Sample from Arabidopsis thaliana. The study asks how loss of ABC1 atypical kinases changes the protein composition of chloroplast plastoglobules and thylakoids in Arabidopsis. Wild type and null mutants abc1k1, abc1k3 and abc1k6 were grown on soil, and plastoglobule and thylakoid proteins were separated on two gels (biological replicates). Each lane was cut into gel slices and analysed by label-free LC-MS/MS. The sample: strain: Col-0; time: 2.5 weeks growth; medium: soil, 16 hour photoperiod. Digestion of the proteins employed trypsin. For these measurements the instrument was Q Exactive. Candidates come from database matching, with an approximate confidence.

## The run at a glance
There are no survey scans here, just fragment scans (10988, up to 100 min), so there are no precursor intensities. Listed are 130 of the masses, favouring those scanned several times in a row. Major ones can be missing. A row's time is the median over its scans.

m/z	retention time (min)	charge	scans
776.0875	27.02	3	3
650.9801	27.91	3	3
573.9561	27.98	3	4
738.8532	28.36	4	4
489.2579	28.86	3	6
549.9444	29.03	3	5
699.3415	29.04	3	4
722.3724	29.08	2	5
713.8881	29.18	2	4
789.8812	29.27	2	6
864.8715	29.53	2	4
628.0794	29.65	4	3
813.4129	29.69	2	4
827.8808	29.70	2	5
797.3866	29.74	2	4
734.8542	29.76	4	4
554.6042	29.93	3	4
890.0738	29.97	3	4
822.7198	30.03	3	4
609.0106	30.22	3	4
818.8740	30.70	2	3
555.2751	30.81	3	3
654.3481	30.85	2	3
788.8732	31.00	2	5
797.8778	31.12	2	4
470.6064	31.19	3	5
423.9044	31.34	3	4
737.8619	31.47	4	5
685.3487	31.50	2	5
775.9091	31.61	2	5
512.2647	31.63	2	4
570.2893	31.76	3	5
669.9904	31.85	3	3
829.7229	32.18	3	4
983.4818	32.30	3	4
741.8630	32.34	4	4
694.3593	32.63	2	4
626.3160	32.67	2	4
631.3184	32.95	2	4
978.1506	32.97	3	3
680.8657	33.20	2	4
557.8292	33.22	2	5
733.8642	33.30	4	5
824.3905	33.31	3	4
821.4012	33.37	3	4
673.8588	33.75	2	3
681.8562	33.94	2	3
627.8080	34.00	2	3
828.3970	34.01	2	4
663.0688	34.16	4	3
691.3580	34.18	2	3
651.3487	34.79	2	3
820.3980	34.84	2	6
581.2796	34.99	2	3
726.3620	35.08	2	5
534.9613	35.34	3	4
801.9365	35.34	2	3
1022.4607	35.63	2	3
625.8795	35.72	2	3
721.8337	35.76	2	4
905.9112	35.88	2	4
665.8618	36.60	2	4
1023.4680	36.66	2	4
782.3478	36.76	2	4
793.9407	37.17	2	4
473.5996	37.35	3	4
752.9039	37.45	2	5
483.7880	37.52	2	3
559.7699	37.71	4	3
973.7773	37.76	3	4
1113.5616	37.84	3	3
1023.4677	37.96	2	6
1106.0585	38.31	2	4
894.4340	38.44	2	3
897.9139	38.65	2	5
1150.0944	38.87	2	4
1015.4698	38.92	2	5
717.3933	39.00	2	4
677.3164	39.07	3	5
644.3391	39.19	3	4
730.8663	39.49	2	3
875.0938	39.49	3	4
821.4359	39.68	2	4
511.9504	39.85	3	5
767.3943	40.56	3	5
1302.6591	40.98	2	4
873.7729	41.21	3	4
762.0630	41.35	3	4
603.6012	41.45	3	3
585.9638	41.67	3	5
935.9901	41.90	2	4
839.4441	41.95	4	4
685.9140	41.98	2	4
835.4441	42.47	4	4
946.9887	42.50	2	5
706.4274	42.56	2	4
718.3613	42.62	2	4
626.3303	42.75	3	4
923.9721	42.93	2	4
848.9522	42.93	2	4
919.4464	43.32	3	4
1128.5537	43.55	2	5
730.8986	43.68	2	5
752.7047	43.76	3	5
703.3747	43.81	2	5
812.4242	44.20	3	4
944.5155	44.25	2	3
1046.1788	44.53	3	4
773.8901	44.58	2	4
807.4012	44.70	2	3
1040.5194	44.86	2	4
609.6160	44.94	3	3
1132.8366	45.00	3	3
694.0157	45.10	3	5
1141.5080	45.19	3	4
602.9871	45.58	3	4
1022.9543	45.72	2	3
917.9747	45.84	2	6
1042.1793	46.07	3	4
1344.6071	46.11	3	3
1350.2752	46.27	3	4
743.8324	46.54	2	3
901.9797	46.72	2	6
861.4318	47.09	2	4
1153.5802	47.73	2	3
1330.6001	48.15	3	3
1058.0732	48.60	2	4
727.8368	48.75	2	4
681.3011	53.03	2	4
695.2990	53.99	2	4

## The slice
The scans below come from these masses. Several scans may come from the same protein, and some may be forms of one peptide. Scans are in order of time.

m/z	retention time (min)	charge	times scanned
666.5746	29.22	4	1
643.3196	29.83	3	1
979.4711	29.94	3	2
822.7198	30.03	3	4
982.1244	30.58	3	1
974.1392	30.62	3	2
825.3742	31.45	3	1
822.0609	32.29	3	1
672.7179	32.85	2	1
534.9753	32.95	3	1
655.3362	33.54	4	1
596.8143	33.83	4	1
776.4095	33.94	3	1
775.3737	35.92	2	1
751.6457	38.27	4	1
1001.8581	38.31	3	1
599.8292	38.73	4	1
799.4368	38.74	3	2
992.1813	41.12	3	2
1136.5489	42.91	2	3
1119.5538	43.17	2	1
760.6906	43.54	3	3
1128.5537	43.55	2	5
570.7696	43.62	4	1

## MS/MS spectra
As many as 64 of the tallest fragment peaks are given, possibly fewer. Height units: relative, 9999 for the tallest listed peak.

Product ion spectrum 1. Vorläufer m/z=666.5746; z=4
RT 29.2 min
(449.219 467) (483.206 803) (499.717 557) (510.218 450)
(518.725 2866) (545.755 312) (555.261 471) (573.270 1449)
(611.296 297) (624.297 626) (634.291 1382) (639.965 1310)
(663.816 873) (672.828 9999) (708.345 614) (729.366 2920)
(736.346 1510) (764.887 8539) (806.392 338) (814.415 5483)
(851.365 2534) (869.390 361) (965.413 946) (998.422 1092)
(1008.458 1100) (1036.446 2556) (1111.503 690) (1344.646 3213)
Interpretation: GRGGSTGYDNAVALPAGGRGDEEELSK
Confidence: strong, 90%
Not ruled out: n/a
From: Oxygen-evolving enhancer protein 1-2, chloroplastic (PSBO2, Q9S841)
Peaks accounted for: 672.83: y13(2+); 764.89: y15(2+); 814.42: y16(2+); 1344.65: y13; 729.37: y14(2+); 518.73: b11(2+); 1036.45: b11; 851.37: b9; 736.35: b8; 573.27: b7; 965.41: b10; 663.82: y13-H2O(2+); 483.21: b10(2+); 624.30: y12(2+); 708.35: a8; 555.26: b7-H2O; 510.22: b11-NH3(2+)

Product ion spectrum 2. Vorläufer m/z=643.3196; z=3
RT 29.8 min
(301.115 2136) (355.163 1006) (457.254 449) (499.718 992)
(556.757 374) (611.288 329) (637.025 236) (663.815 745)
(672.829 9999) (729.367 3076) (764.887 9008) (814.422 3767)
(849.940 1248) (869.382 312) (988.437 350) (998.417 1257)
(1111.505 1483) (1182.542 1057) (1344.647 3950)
Against scan 1, this peptide measures about 735.33 Da lighter. Recurring here: that scan's y13, y13(2+), y14(2+), y15(2+) and y16(2+). Shifted by that mass: that scan's b11 to 301.12 (b3 here).
Interpretation: DNAVALPAGGRGDEEELSK
Confidence: strong, 90%
Not ruled out: n/a
From: Oxygen-evolving enhancer protein 1-2, chloroplastic (PSBO2, Q9S841)
Peaks accounted for: 672.83: y13(2+); 764.89: y15(2+); 1344.65: y13; 814.42: y16(2+); 729.37: y14(2+); 301.12: b3; 849.94: y17(2+); 663.82: y13-H2O(2+)

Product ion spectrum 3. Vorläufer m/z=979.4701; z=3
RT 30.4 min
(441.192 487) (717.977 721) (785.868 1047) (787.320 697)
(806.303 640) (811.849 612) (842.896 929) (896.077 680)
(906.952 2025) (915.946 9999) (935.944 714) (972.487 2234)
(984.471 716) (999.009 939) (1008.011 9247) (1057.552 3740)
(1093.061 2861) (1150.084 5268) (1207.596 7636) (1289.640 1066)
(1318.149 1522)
Interpretation: GGSTGYDNAVALP(ox)AGGRGDEEELSKENVK
Confidence: very weak, 30%
Not ruled out: n/a
From: Oxygen-evolving enhancer protein 1-2, chloroplastic (PSBO2, Q9S841), if the peptide is right
Peaks accounted for: 915.95: y17(2+); 1008.01: y19(2+); 1207.60: y23(2+); 1150.08: y22(2+); 1057.55: y20(2+); 1093.06: y21(2+); 972.49: y18(2+); 999.01: y19-H2O(2+); 806.30: b9-NH3

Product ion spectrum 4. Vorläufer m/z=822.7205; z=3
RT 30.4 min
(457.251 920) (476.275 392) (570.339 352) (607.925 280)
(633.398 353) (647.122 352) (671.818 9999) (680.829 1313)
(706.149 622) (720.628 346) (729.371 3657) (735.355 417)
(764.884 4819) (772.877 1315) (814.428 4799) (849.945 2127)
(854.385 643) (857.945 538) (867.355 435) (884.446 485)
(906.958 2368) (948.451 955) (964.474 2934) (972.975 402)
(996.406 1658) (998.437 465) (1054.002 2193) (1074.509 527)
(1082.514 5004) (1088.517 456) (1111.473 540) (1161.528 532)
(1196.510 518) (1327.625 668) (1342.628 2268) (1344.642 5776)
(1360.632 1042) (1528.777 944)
Interpretation: unassigned

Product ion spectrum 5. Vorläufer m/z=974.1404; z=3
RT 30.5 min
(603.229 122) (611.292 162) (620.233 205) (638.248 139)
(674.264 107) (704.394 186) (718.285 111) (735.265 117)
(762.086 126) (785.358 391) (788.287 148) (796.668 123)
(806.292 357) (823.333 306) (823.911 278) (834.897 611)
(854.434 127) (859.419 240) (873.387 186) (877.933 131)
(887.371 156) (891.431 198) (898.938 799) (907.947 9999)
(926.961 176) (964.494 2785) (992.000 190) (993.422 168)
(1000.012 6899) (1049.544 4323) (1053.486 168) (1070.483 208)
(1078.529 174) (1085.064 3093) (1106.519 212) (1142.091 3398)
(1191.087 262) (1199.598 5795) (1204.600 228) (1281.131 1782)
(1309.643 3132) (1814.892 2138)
Interpretation: GGSTGYDNAVALPAGGRGDEEELSKENVK
Confidence: strong, 90%
Not ruled out: n/a
From: Oxygen-evolving enhancer protein 1-2, chloroplastic (PSBO2, Q9S841)
Peaks accounted for: 907.95: y17(2+); 1000.01: y19(2+); 1199.60: y23(2+); 1049.54: y20(2+); 1142.09: y22(2+); 1309.64: y25(2+); 1085.06: y21(2+); 964.49: y18(2+); 1814.89: y17; 1281.13: y24(2+); 898.94: y17-H2O(2+); 806.29: b9-NH3; 823.33: b9; 823.91: y15(2+); 1191.09: y23-NH3(2+); 859.42: y16(2+); 1204.60: y10; 1106.52: b12; 620.23: b7-H2O; 704.39: y6; 993.42: b11; 638.25: b7; 735.27: b8-NH3

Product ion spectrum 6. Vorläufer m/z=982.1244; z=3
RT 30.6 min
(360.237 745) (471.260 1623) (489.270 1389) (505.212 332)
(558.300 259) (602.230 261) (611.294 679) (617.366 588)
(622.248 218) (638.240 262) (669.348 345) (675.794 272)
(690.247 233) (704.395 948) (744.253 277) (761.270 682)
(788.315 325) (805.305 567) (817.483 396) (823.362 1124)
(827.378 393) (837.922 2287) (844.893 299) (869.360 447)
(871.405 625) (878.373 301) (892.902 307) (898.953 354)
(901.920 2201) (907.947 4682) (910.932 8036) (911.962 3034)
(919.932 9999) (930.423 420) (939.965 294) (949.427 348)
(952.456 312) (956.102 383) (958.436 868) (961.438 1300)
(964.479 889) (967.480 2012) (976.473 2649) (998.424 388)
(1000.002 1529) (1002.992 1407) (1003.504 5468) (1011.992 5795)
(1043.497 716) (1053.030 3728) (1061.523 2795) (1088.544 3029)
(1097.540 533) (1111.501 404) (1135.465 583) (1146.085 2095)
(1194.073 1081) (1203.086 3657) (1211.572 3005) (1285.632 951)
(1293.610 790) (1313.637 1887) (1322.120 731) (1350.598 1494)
Interpretation: GGSTGYDNAVALPAGGRGDEEELSKENVK plus an aluminium ion in place of three protons (+23.958 Da), site not determined
Confidence: weak, 40%
Not ruled out: n/a
From: Oxygen-evolving enhancer protein 1-2, chloroplastic (PSBO2, Q9S841), if the peptide is right
Peaks accounted for: 919.93: y17(2+); 910.93: y17-H2O(2+); 1011.99: y19(2+); 1088.54: y21-NH3(2+); 1211.57: y23(2+); 1061.52: y20(2+); 976.47: y18(2+); 471.26: y4-H2O; 1002.99: y19-H2O(2+); 489.27: y4; 704.40: y6; 871.41: y16(2+); 617.37: y5; 805.31: b9-H2O; 817.48: y7; 827.38: y15-NH3(2+); 505.21: b6-H2O; 638.24: b7

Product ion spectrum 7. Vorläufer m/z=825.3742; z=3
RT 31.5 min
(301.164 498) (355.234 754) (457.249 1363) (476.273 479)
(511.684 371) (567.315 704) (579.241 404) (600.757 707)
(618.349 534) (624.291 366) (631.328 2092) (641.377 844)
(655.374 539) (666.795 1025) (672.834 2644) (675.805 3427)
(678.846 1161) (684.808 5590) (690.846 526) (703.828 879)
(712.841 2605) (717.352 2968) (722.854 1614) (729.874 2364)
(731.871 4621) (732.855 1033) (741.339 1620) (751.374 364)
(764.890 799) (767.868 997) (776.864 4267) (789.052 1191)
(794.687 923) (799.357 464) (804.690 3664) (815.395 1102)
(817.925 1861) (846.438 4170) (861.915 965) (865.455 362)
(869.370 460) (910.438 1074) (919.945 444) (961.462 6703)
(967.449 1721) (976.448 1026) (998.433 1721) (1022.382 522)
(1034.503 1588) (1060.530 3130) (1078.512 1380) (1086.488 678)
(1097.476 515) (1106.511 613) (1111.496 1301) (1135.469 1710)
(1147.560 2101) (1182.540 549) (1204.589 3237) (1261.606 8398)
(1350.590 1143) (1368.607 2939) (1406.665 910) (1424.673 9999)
Interpretation: GGSTGYDNAVALPAGGRGDEEELSK with an aluminium ion in place of three protons (+23.958 Da) (unlocalised)
Confidence: weak, 40%
Not ruled out: n/a
From: Oxygen-evolving enhancer protein 1-2, chloroplastic (PSBO2, Q9S841), if the peptide is right
Peaks accounted for: 684.81: y13(2+); 776.86: y15(2+); 675.81: y13-H2O(2+); 1368.61: y13; 967.45: y19-H2O(2+); 741.34: y14(2+); 1078.51: a12; 1350.59: y13-H2O; 910.44: y18-NH3(2+); 976.45: y19(2+); 767.87: y15-H2O(2+); 861.92: y17(2+); 355.23: internal-AVAL; 600.76: y11(2+); 1086.49: y21(2+); 1106.51: b12; 476.27: y4

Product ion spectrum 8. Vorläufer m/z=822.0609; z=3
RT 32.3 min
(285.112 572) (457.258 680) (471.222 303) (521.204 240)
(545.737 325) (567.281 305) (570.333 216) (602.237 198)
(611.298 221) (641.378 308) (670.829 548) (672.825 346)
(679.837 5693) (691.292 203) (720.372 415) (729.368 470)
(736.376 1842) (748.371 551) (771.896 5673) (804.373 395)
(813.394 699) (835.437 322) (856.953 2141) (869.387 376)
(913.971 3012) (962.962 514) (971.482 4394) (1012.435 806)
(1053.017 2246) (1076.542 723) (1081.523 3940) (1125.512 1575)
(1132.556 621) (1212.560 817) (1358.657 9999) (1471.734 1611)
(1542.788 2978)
Interpretation: GGSTGYDNAVALPAGGRGDE(me)EELSK
Confidence: very weak, 10%
Not ruled out: GGSTGYDNAVALPAGGRGDEE(me)ELSK (very weak, 10%); GGSTGYDNAVALPAGGRGDEEE(me)LSK (very weak, 10%)
Localization is not certain.
From: Oxygen-evolving enhancer protein 1-2, chloroplastic (PSBO2, Q9S841), if the peptide is right
Peaks accounted for (top candidate): 1358.66: y13; 679.84: y13(2+); 771.90: y15(2+); 971.48: y19(2+); 1081.52: y21(2+); 913.97: y18(2+); 1542.79: y15; 1053.02: y20(2+); 856.95: y17(2+); 736.38: y14(2+); 1471.73: y14; 1076.54: y9; 748.37: y6; 670.83: y13-H2O(2+); 962.96: y19-NH3(2+); 567.28: y10(2+)

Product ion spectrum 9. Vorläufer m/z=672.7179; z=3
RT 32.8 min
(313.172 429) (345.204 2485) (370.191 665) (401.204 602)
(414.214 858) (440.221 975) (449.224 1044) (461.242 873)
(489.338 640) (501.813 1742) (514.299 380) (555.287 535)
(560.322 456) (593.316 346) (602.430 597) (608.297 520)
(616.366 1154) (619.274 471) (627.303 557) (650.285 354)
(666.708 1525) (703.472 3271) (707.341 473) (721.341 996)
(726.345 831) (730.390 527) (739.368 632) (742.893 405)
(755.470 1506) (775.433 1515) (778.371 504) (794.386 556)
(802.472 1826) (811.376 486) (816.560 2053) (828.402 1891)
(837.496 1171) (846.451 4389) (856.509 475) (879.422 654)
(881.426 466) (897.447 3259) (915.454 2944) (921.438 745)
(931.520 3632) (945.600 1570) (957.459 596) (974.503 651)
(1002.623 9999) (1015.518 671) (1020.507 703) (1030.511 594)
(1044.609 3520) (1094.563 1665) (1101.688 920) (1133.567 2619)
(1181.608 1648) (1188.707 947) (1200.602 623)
Interpretation: ENVKNTAASVGEITLKITK
Confidence: very strong, 99%
Not ruled out: n/a
From: Oxygen-evolving enhancer protein 1-2, chloroplastic (PSBO2, Q9S841)
Peaks accounted for: 1002.62: y9; 703.47: y6; 897.45: b9-H2O; 915.45: b9; 816.56: y7; 501.81: y9(2+); 945.60: y8; 666.71: prec-H2O(3+); 837.50: y16(2+); 449.22: b9-H2O(2+); 1101.69: y10; 370.19: b7-H2O(2+); 489.34: y4; 739.37: b7-H2O; 401.20: internal-GEIT; 602.43: y5

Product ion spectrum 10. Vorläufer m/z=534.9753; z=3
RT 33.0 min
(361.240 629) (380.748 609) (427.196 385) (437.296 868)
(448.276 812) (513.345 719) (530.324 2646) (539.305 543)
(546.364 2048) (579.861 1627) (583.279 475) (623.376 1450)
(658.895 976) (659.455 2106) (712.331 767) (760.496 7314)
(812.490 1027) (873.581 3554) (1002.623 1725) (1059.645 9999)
Interpretation: NTAASVGEITLK(cam)ITK
Confidence: moderate, 70%
Not ruled out: n/a
From: Oxygen-evolving enhancer protein 1-2, chloroplastic (PSBO2, Q9S841), if the peptide is right
Peaks accounted for: 1059.65: y9; 760.50: y6; 873.58: y7; 530.32: y9(2+); 546.36: y4; 1002.62: y8; 579.86: y10(2+); 623.38: y11(2+); 658.90: y12(2+); 437.30: y7(2+); 712.33: b8-H2O; 513.35: internal-ITLK(cam); 380.75: y6(2+); 427.20: b5-H2O

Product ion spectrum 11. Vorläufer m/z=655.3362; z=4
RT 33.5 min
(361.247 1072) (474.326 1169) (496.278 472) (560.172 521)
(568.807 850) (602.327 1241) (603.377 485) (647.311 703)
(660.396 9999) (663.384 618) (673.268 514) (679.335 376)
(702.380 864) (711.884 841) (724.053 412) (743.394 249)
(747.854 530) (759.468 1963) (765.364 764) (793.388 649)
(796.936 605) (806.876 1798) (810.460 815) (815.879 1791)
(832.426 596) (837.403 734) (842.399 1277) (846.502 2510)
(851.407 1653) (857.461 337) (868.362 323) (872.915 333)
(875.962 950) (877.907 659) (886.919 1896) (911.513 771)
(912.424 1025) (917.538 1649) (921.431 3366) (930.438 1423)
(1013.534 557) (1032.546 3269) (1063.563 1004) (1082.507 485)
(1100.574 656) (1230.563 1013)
Interpretation: GDEEELSKENVK(cam)NTAASVGEITLK
Confidence: weak, 50%
Not ruled out: GDEEELSK(cam)ENVKNTAASVGEITLK (very weak, 15%)
Localization is not certain.
From: Oxygen-evolving enhancer protein 1-2, chloroplastic (PSBO2, Q9S841), if the peptide is right
Peaks accounted for (top candidate): 660.40: y6; 921.43: b17-H2O(2+); 846.50: y8; 759.47: y7; 886.92: b16(2+); 806.88: b14-H2O(2+); 815.88: b14(2+); 851.41: b15(2+); 917.54: y9; 930.44: b17(2+); 842.40: b15-H2O(2+); 602.33: y12(2+); 474.33: y4; 361.25: y3; 1230.56: b11; 765.36: b13(2+); 877.91: b16-H2O(2+); 673.27: b6; 603.38: y5; 857.46: y16-NH3(2+)

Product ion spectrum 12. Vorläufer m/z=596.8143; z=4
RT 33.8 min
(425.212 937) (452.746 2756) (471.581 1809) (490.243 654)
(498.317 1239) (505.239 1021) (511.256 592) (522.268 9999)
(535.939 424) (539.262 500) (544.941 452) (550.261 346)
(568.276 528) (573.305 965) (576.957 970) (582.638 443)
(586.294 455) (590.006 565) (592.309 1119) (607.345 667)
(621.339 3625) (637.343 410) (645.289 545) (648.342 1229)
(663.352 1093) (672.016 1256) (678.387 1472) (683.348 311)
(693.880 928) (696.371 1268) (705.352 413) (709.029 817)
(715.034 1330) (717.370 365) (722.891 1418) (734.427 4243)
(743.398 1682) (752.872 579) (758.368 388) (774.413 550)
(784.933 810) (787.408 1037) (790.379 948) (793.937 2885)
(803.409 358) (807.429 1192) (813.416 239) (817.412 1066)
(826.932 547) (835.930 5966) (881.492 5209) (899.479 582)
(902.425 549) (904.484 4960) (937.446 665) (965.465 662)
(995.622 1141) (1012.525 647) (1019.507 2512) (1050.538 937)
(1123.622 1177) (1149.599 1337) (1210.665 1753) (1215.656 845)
Interpretation: QLEASGKPESFSGK(cam)FLVPSYR
Confidence: moderate, 70%
Not ruled out: n/a
From: Oxygen-evolving enhancer protein 1-2, chloroplastic (PSBO2, Q9S841), if the peptide is right
Peaks accounted for: 522.27: y4; 835.93: y14(2+); 881.49: y7; 734.43: y6; 621.34: y5; 1210.67: y10; 722.89: y12(2+); 715.03: y19(3+); 696.37: b7-H2O; 672.02: y18(3+); 648.34: y17(3+); 1123.62: y9; 592.31: prec-H2O(4+); 817.41: b15-NH3(2+); 787.41: y13(2+); 505.24: y4-NH3; 425.21: y3; 511.26: b5-H2O; 826.93: y14-H2O(2+); 568.28: b6-H2O; 586.29: b6

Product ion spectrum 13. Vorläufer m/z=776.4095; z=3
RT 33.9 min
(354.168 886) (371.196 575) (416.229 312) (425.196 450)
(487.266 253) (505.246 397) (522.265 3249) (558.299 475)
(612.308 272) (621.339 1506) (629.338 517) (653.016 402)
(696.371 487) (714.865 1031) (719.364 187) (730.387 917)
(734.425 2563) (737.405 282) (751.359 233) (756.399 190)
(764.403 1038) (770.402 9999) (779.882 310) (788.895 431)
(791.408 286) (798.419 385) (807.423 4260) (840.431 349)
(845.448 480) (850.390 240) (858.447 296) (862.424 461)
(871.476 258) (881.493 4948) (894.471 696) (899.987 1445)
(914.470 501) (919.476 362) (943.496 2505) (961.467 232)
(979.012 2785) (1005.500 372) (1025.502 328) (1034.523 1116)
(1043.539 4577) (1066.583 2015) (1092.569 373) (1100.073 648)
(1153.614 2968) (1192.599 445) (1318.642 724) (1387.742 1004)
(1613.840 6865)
Interpretation: QLEASGKPESFSGKFLVPSYR
Confidence: very strong, 99%
Not ruled out: n/a
From: Oxygen-evolving enhancer protein 1-2, chloroplastic (PSBO2, Q9S841)
Peaks accounted for: 770.40: prec-H2O(3+); 1613.84: y14; 881.49: y7; 1043.54: y19(2+); 807.42: y14(2+); 522.27: y4; 979.01: y18(2+); 734.43: y6; 943.50: y17(2+); 621.34: y5; 899.99: y16(2+); 1034.52: y19-H2O(2+); 714.87: b14-H2O(2+); 1387.74: y12; 354.17: b3-NH3; 1318.64: b13; 894.47: b17-H2O(2+); 1100.07: y20(2+); 371.20: b3; 696.37: b7-H2O; 425.20: b4-NH3; 788.90: b15-NH3(2+); 653.02: y18(3+); 505.25: y4-NH3; 798.42: y14-H2O(2+); 871.48: y15(2+)

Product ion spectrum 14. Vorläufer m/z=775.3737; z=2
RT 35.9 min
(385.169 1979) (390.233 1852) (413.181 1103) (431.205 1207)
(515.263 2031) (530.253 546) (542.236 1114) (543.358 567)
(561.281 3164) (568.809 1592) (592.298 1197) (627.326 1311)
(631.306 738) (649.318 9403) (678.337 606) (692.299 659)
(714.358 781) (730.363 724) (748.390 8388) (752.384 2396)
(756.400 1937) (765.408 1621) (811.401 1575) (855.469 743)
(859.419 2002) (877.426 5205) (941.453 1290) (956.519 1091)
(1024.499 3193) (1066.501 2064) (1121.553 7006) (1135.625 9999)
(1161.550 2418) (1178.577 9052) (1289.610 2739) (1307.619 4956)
Interpretation: EIEGPFEVGSDGSVK
Confidence: very strong, 99%
Not ruled out: n/a
From: Oxygen-evolving enhancer protein 1-2, chloroplastic (PSBO2, Q9S841)
Peaks accounted for: 649.32: y7; 1178.58: y12; 748.39: y8; 1121.55: y11; 877.43: y9; 1307.62: y13; 1024.50: y10; 561.28: y11(2+); 1289.61: y13-H2O; 1161.55: y12-NH3; 859.42: y9-H2O; 390.23: y4; 592.30: y6; 631.31: y7-H2O

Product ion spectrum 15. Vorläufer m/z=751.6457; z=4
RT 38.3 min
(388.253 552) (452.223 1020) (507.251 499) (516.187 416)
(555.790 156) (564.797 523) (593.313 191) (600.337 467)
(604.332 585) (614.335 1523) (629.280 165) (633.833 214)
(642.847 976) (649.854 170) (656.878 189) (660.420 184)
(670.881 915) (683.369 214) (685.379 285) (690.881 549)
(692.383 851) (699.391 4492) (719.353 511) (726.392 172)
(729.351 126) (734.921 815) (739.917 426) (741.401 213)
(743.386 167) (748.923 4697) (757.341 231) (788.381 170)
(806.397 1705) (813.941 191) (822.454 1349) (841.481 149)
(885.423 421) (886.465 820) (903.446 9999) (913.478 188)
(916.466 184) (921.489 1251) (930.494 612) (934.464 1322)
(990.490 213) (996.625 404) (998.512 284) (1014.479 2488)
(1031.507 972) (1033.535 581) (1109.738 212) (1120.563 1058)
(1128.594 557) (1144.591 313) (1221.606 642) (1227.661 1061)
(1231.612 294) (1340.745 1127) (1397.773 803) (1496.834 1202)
Interpretation: ITK(cam)SKPETGEVIGVFESLQPSDTDLGAK
Confidence: very weak, 30%
Not ruled out: ITKSK(cam)PETGEVIGVFESLQPSDTDLGAK (very weak, 30%); ITKSKPE(cam)TGEVIGVFESLQPSDTDLGAK (very weak, 5%)
Localization is not certain.
From: Oxygen-evolving enhancer protein 1-2, chloroplastic (PSBO2, Q9S841), if the peptide is right
Peaks accounted for (top candidate): 903.45: y9; 748.92: b14(2+); 699.39: b13(2+); 1014.48: y10-NH3; 806.40: y8; 614.34: b11(2+); 822.45: b15(2+); 921.49: b17-H2O(2+); 1496.83: b14; 1340.75: b12; 1227.66: b11; 452.22: y9(2+); 1031.51: y10; 670.88: b12(2+); 1397.77: b13; 930.49: b17(2+); 604.33: y6; 1128.59: b10; 388.25: y4; 690.88: b13-NH3(2+); 564.80: b10(2+); 719.35: y7; 507.25: y10-H2O(2+); 739.92: b14-H2O(2+); 885.42: y9-H2O; 1144.59: y11; 1231.61: y12; 813.94: b15-NH3(2+); 788.38: y8-H2O; 629.28: internal-PSDTDL; 555.79: b10-H2O(2+); 841.48: b7

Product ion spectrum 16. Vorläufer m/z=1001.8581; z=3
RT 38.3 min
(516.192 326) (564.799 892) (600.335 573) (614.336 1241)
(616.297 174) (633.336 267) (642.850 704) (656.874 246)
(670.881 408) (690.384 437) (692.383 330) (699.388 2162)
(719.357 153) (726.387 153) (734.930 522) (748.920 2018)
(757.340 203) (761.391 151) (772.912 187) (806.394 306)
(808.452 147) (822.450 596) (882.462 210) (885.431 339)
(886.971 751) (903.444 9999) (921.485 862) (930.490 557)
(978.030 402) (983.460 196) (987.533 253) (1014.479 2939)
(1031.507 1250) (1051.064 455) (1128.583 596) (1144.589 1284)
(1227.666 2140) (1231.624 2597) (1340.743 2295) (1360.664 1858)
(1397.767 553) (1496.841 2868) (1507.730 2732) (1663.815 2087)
Interpretation: ITKSK(cam)PETGEVIGVFESLQPSDTDLGAK
Confidence: very weak, 15%
Not ruled out: ITK(cam)SKPETGEVIGVFESLQPSDTDLGAK (very weak, 15%); (cam)-ITKSKPETGEVIGVFESLQPSDTDLGAK (very weak, 5%)
Localization is not certain.
From: Oxygen-evolving enhancer protein 1-2, chloroplastic (PSBO2, Q9S841), if the peptide is right
Peaks accounted for (top candidate): 903.44: y9; 1014.48: y10-NH3; 1496.84: b14; 1507.73: y14; 1231.62: y12; 1340.74: b12; 699.39: b13(2+); 1227.67: b11; 1663.82: y16; 748.92: b14(2+); 1360.66: y13; 1144.59: y11; 1031.51: y10; 614.34: b11(2+); 564.80: b10(2+); 921.49: b17-H2O(2+); 886.97: b16(2+); 822.45: b15(2+); 1128.58: b10; 930.49: b17(2+); 1397.77: b13; 1051.06: b19(2+); 690.38: b13-H2O(2+); 670.88: b12(2+); 978.03: b18-H2O(2+); 885.43: y9-H2O; 516.19: internal-PSDTD; 806.39: y8; 719.36: y7

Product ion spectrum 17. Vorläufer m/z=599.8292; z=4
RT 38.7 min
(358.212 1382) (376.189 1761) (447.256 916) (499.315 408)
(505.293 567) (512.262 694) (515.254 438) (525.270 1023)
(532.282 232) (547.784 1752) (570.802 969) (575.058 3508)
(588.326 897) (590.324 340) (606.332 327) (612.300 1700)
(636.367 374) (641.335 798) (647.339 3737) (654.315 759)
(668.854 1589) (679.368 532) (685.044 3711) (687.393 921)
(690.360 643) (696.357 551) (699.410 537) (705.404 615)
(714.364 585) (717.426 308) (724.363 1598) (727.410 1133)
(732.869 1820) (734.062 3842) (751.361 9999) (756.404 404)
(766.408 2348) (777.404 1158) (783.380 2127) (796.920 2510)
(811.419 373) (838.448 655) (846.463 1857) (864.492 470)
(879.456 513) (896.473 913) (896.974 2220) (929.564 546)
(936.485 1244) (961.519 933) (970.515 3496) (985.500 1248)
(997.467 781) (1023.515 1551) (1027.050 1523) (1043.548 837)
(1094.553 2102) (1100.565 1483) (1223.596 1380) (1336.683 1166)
Interpretation: VPFLFTVKQLEASGKPESFSGK
Confidence: very strong, 99%
Not ruled out: n/a
From: Oxygen-evolving enhancer protein 1-2, chloroplastic (PSBO2, Q9S841)
Peaks accounted for: 751.36: y7; 734.06: y20(3+); 647.34: y18(3+); 685.04: y19(3+); 970.52: y18(2+); 796.92: y15(2+); 766.41: y21(3+); 896.97: y17(2+); 1094.55: y11; 846.46: y16(2+); 732.87: y14(2+); 376.19: y7(2+); 547.78: y11(2+); 612.30: y12(2+); 724.36: y14-NH3(2+); 668.85: y13(2+); 1023.52: y10; 1027.05: y19(2+); 1100.57: y20(2+); 358.21: internal-PFL; 1223.60: y12; 936.49: y9; 1336.68: y13; 525.27: y5; 961.52: y18-H2O(2+); 687.39: b12(2+); 654.32: y6; 512.26: y10(2+); 705.40: b6; 879.46: y8; 606.33: internal-PFLFT

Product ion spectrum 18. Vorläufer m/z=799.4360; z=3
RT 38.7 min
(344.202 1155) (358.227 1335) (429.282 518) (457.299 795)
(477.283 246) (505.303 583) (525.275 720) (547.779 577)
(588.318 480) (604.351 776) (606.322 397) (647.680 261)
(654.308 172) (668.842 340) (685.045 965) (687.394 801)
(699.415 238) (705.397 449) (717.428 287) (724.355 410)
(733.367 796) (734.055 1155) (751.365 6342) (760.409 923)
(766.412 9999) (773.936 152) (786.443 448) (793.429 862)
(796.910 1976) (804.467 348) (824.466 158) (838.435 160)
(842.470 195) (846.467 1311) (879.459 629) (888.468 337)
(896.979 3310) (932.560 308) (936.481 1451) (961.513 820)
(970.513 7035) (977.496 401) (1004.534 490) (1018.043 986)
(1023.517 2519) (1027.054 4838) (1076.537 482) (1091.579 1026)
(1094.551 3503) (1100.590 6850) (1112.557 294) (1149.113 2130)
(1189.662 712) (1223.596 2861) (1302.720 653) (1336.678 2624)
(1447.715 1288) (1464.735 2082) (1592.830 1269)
Same neutral mass as scan 17, in a different charge state and at about the same time. Recurring here: scan 17's y11(2+), y12, y13, y13(2+), y17(2+), y18(2+), y19(2+) and y21(3+).
Interpretation: VPFLFTVKQLEASGKPESFSGK
Confidence: very strong, 99%
Not ruled out: n/a
From: Oxygen-evolving enhancer protein 1-2, chloroplastic (PSBO2, Q9S841)
Peaks accounted for: 766.41: y21(3+); 970.51: y18(2+); 1100.59: y20(2+); 751.37: y7; 1027.05: y19(2+); 1094.55: y11; 896.98: y17(2+); 1223.60: y12; 1336.68: y13; 1023.52: y10; 1149.11: y21(2+); 1464.74: y14; 936.48: y9; 1447.72: y14-NH3; 1592.83: y15; 344.20: b3; 1091.58: y20-H2O(2+); 1018.04: y19-H2O(2+); 793.43: prec-H2O(3+); 961.51: y18-H2O(2+); 687.39: b12(2+); 604.35: b5; 879.46: y8; 547.78: y11(2+); 1076.54: y11-H2O; 705.40: b6; 724.36: y14-NH3(2+); 804.47: b7; 668.84: y13(2+); 888.47: y17-NH3(2+); 932.56: b8; 654.31: y6

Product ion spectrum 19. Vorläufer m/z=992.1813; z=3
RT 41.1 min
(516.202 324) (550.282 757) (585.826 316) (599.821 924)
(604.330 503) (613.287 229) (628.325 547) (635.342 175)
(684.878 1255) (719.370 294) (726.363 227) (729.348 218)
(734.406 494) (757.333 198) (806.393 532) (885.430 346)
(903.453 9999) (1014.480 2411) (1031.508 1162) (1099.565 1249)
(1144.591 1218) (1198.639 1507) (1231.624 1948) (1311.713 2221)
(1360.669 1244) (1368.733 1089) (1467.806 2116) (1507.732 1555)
Interpretation: ITK(fo)SKPETGEVIGVFESLQPSDTDLGAK
Confidence: very weak, 20%
Not ruled out: ITKSK(fo)PETGEVIGVFESLQPSDTDLGAK (very weak, 15%)
Localization is not certain.
From: Oxygen-evolving enhancer protein 1-2, chloroplastic (PSBO2, Q9S841), if the peptide is right
Peaks accounted for (top candidate): 903.45: y9; 1014.48: y10-NH3; 1311.71: b12; 1467.81: b14; 1231.62: y12; 1507.73: y14; 1198.64: b11; 684.88: b13(2+); 1099.57: b10; 1360.67: y13; 1144.59: y11; 1031.51: y10; 1368.73: b13; 599.82: b11(2+); 550.28: b10(2+); 806.39: y8; 604.33: y6; 734.41: b14(2+); 885.43: y9-H2O; 719.37: y7; 613.29: internal-PETGEV

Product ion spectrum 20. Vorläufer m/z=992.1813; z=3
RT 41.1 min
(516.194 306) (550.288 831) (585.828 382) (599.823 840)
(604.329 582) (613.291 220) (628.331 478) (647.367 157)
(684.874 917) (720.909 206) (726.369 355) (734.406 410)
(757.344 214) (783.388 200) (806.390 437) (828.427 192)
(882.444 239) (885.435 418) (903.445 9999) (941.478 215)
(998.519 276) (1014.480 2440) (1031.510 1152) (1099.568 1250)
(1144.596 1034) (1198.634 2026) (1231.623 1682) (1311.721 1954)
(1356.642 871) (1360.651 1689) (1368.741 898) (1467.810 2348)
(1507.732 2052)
Interpretation: ITK(fo)SKPETGEVIGVFESLQPSDTDLGAK
Confidence: very weak, 20%
Not ruled out: ITKSK(fo)PETGEVIGVFESLQPSDTDLGAK (very weak, 15%)
Localization is not certain.
From: Oxygen-evolving enhancer protein 1-2, chloroplastic (PSBO2, Q9S841), if the peptide is right
Peaks accounted for (top candidate): 903.45: y9; 1014.48: y10-NH3; 1467.81: b14; 1507.73: y14; 1198.63: b11; 1311.72: b12; 1360.65: y13; 1231.62: y12; 1099.57: b10; 1031.51: y10; 1144.60: y11; 684.87: b13(2+); 1368.74: b13; 599.82: b11(2+); 550.29: b10(2+); 604.33: y6; 806.39: y8; 885.44: y9-H2O; 734.41: b14(2+); 516.19: internal-PSDTD; 647.37: b12-H2O(2+)

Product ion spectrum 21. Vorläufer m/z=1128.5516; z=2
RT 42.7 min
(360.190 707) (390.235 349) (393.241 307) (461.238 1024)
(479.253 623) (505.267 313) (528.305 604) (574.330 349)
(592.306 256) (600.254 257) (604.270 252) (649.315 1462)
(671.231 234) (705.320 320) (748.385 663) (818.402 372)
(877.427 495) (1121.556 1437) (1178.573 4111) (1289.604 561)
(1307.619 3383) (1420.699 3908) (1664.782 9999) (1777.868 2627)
Compared with scan 14, the neutral mass is about 706.36 Da heavier. Recurring here: that scan's y4, y7, y8, y9, y11, y12 and y13.
Interpretation: LTYTLDEIEGPFEVGSDGSVK
Confidence: very strong, 99%
Not ruled out: n/a
From: Oxygen-evolving enhancer protein 1-2, chloroplastic (PSBO2, Q9S841)
Peaks accounted for: 1178.57: y12; 1420.70: y14; 1307.62: y13; 1777.87: y17; 649.32: y7; 1121.56: y11; 461.24: b4-H2O; 360.19: b3-H2O; 748.39: y8; 479.25: b4; 1289.60: y13-H2O; 877.43: y9; 818.40: b7-H2O; 574.33: b5-H2O; 390.24: y4; 505.27: y5

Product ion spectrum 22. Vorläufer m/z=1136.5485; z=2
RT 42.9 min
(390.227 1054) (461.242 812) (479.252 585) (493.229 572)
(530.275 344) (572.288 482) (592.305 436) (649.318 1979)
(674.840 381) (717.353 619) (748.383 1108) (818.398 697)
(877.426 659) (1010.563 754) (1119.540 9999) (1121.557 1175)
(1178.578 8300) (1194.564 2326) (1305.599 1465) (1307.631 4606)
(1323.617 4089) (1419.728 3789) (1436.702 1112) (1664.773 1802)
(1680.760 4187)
Compared with scan 21, this peptide measures about 15.99 Da heavier. Recurring here: that scan's b4, y7, y8 and y9. Shifted by that mass: that scan's y12 to 1194.56, y13 to 1323.62, y14 to 1436.70.
Interpretation: LTYTLDEIEGP(ox)FEVGSDGSVK
Confidence: weak, 55%
Not ruled out: n/a
From: Oxygen-evolving enhancer protein 1-2, chloroplastic (PSBO2, Q9S841), if the peptide is right
Peaks accounted for: 1119.54: y11-H2O; 1680.76: y16; 1323.62: y13; 1194.56: y12; 649.32: y7; 1305.60: y13-H2O; 1436.70: y14; 748.38: y8; 461.24: b4-H2O; 818.40: b7-H2O; 877.43: y9; 479.25: b4; 493.23: internal-YTLD; 592.31: y6

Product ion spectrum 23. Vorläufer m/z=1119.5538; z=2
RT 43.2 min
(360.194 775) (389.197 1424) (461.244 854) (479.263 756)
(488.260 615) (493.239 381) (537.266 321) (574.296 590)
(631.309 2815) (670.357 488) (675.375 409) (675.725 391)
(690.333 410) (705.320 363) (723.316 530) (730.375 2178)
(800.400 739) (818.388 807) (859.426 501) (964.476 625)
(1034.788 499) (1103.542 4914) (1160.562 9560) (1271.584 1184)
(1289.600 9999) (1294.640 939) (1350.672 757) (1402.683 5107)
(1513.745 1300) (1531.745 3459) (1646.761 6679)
Interpretation: LTYTLDEIEGPFEVGSD(-h2o)GSVK
Confidence: very weak, 25%
Not ruled out: LTYTLDEIEGPFEVGSDGS(-h2o)VK (very weak, 5%); LTYTLDEIEGPFEVGS(-h2o)DGSVK (very weak, 5%)
Localization is not certain.
From: Oxygen-evolving enhancer protein 1-2, chloroplastic (PSBO2, Q9S841), if the peptide is right
Peaks accounted for (top candidate): 1289.60: y13; 1160.56: y12; 1646.76: y16; 1402.68: y14; 1103.54: y11; 1531.75: y15; 631.31: y7; 730.38: y8; 1513.75: y15-H2O; 1271.58: y13-H2O; 461.24: b4-H2O; 818.39: b7-H2O; 360.19: b3-H2O; 859.43: y9

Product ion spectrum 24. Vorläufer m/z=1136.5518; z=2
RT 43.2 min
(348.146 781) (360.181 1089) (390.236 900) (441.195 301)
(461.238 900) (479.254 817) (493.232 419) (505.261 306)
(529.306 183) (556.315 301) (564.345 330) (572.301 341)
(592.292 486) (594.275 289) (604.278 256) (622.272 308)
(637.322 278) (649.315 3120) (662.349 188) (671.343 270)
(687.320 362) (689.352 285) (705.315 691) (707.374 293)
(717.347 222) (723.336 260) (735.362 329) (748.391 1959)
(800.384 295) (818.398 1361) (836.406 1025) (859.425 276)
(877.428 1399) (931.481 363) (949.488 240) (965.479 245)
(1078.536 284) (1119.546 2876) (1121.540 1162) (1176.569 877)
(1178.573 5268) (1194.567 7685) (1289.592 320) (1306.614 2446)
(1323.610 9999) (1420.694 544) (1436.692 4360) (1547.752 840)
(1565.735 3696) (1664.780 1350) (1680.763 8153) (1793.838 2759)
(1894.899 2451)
Against scan 21, this peptide measures about 16.00 Da heavier. Recurring here: scan 21's b4, y4, y5, y7, y8 and y9. Moved by the same mass: that scan's y12 to 1194.57, y13 to 1323.61, y14 to 1436.69, y17 to 1793.84.
Interpretation: LTYTLDEIEGP(ox)FEVGSDGSVK
Confidence: weak, 55%
Not ruled out: n/a
From: Oxygen-evolving enhancer protein 1-2, chloroplastic (PSBO2, Q9S841), if the peptide is right
Peaks accounted for: 1323.61: y13; 1680.76: y16; 1194.57: y12; 1436.69: y14; 1565.74: y15; 649.32: y7; 1119.55: y11-H2O; 1793.84: y17; 1894.90: y18; 748.39: y8; 877.43: y9; 818.40: b7-H2O; 836.41: b7; 461.24: b4-H2O; 390.24: y4; 479.25: b4; 592.29: y6; 493.23: internal-YTLD; 931.48: b8-H2O; 505.26: y5; 689.35: b6-H2O; 1078.54: b9; 859.43: y9-H2O; 949.49: b8

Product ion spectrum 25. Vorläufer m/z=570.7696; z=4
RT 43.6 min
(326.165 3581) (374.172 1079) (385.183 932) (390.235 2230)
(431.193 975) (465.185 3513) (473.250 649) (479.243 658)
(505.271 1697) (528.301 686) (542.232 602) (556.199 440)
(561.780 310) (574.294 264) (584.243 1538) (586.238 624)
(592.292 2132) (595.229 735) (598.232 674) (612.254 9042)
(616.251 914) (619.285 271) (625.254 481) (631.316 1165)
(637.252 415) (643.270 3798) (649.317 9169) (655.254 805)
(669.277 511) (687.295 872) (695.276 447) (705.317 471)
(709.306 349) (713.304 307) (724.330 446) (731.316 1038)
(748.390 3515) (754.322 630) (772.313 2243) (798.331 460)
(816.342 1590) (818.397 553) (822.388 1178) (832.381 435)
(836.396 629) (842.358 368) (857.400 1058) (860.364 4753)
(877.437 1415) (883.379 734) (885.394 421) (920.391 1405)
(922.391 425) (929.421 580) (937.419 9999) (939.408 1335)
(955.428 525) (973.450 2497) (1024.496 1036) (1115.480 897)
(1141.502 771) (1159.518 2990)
Compared with scan 21, this peptide measures about 23.96 Da heavier. The peaks in common include scan 21's b4, y4, y5, y7, y8 and y9.
Interpretation: LTYTLDEIEGPFEVGSDGSVK and an aluminium ion in place of three protons (+23.958 Da), position not fixed by the fragments
Confidence: strong, 90%
Not ruled out: n/a
From: Oxygen-evolving enhancer protein 1-2, chloroplastic (PSBO2, Q9S841)
Peaks accounted for: 649.32: y7; 860.36: b7; 748.39: y8; 1159.52: b10; 973.45: b8; 390.24: y4; 592.29: y6; 505.27: y5; 877.44: y9; 631.32: y7-H2O; 374.17: internal-PFE; 731.32: b6; 1024.50: y10; 431.19: internal-EGPF; 1141.50: b10-H2O; 479.24: b4; 955.43: b8-H2O; 842.36: b7-H2O; 713.30: b6-H2O; 574.29: y6-H2O

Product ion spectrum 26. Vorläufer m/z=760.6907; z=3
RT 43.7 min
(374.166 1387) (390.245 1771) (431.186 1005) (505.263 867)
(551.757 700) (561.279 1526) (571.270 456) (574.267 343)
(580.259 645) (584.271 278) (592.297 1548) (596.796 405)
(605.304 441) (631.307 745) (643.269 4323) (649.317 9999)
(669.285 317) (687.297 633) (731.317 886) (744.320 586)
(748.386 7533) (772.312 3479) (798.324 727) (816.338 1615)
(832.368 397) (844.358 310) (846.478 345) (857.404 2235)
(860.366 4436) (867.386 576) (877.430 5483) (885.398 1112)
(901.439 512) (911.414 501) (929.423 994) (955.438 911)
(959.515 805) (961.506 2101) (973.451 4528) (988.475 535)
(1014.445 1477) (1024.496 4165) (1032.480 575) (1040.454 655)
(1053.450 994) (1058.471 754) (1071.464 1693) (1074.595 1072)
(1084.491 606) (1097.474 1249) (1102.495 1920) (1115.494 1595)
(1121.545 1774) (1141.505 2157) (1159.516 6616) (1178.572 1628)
Same neutral mass as scan 25, in a different charge state and at about the same time. The peaks in common include scan 25's b8, b10, y5, y6, y7, y8, y9 and y10.
Interpretation: LTYTLDEIEGPFEVGSDGSVK + an aluminium ion in place of three protons (+23.958 Da) (site open)
Confidence: strong, 90%
Not ruled out: n/a
From: Oxygen-evolving enhancer protein 1-2, chloroplastic (PSBO2, Q9S841)
Peaks accounted for: 649.32: y7; 748.39: y8; 1159.52: b10; 877.43: y9; 973.45: b8; 860.37: b7; 1024.50: y10; 1141.51: b10-H2O; 1102.50: b9; 1121.55: y11; 1178.57: y12; 592.30: y6; 561.28: y11(2+); 955.44: b8-H2O; 731.32: b6; 505.26: y5; 631.31: y7-H2O; 1084.49: b9-H2O; 832.37: a7

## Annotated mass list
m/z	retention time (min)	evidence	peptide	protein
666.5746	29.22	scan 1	GRGGSTGYDNAVALPAGGRGDEEELSK	PSBO2
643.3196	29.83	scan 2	DNAVALPAGGRGDEEELSK	PSBO2
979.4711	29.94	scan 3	GGSTGYDNAVALP(ox)AGGRGDEEELSKENVK (only a guess)	PSBO2, if the peptide is right
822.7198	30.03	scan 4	not assigned	-
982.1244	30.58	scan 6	GGSTGYDNAVALPAGGRGDEEELSKENVK with an aluminium ion in place of three protons (+23.958 Da); the site is not settled (only a guess)	PSBO2, if the peptide is right
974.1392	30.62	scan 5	GGSTGYDNAVALPAGGRGDEEELSKENVK	PSBO2
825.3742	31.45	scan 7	GGSTGYDNAVALPAGGRGDEEELSK plus an aluminium ion in place of three protons (+23.958 Da), site not determined (only a guess)	PSBO2, if the peptide is right
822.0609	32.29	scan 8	GGSTGYDNAVALPAGGRGDE(me)EELSK (only a guess)	PSBO2, if the peptide is right
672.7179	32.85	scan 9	ENVKNTAASVGEITLKITK	PSBO2
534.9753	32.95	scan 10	NTAASVGEITLK(cam)ITK (uncertain)	PSBO2, if the peptide is right
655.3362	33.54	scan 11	GDEEELSKENVK(cam)NTAASVGEITLK (uncertain)	PSBO2, if the peptide is right
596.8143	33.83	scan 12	QLEASGKPESFSGK(cam)FLVPSYR (uncertain)	PSBO2, if the peptide is right
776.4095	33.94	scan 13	QLEASGKPESFSGKFLVPSYR	PSBO2
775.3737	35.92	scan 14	EIEGPFEVGSDGSVK	PSBO2
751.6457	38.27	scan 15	ITK(cam)SKPETGEVIGVFESLQPSDTDLGAK (only a guess)	PSBO2, if the peptide is right
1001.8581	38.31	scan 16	ITKSK(cam)PETGEVIGVFESLQPSDTDLGAK (only a guess)	PSBO2, if the peptide is right
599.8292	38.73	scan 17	VPFLFTVKQLEASGKPESFSGK	PSBO2
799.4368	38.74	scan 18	VPFLFTVKQLEASGKPESFSGK	PSBO2
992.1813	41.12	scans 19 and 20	ITK(fo)SKPETGEVIGVFESLQPSDTDLGAK (only a guess)	PSBO2, if the peptide is right
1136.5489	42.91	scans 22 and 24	LTYTLDEIEGP(ox)FEVGSDGSVK (uncertain)	PSBO2, if the peptide is right
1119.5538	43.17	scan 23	LTYTLDEIEGPFEVGSD(-h2o)GSVK (only a guess)	PSBO2, if the peptide is right
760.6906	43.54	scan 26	LTYTLDEIEGPFEVGSDGSVK with an aluminium ion in place of three protons (+23.958 Da) (unlocalised)	PSBO2
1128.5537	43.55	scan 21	LTYTLDEIEGPFEVGSDGSVK	PSBO2
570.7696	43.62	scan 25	LTYTLDEIEGPFEVGSDGSVK with an aluminium ion in place of three protons (+23.958 Da) (unlocalised)	PSBO2

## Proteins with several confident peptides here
- Scans 1, 2, 5, 9, 13, 14, 17, 18, 21, 25 and 26: 8 peptides of Oxygen-evolving enhancer protein 1-2, chloroplastic (PSBO2, Q9S841). These scans cover residues 166-186, 208-236 and 245-290 of its 331 residues. Scans 3, 6, 7, 8, 10, 11, 12, 15, 16, 19, 20, 22, 23 and 24 may belong here too.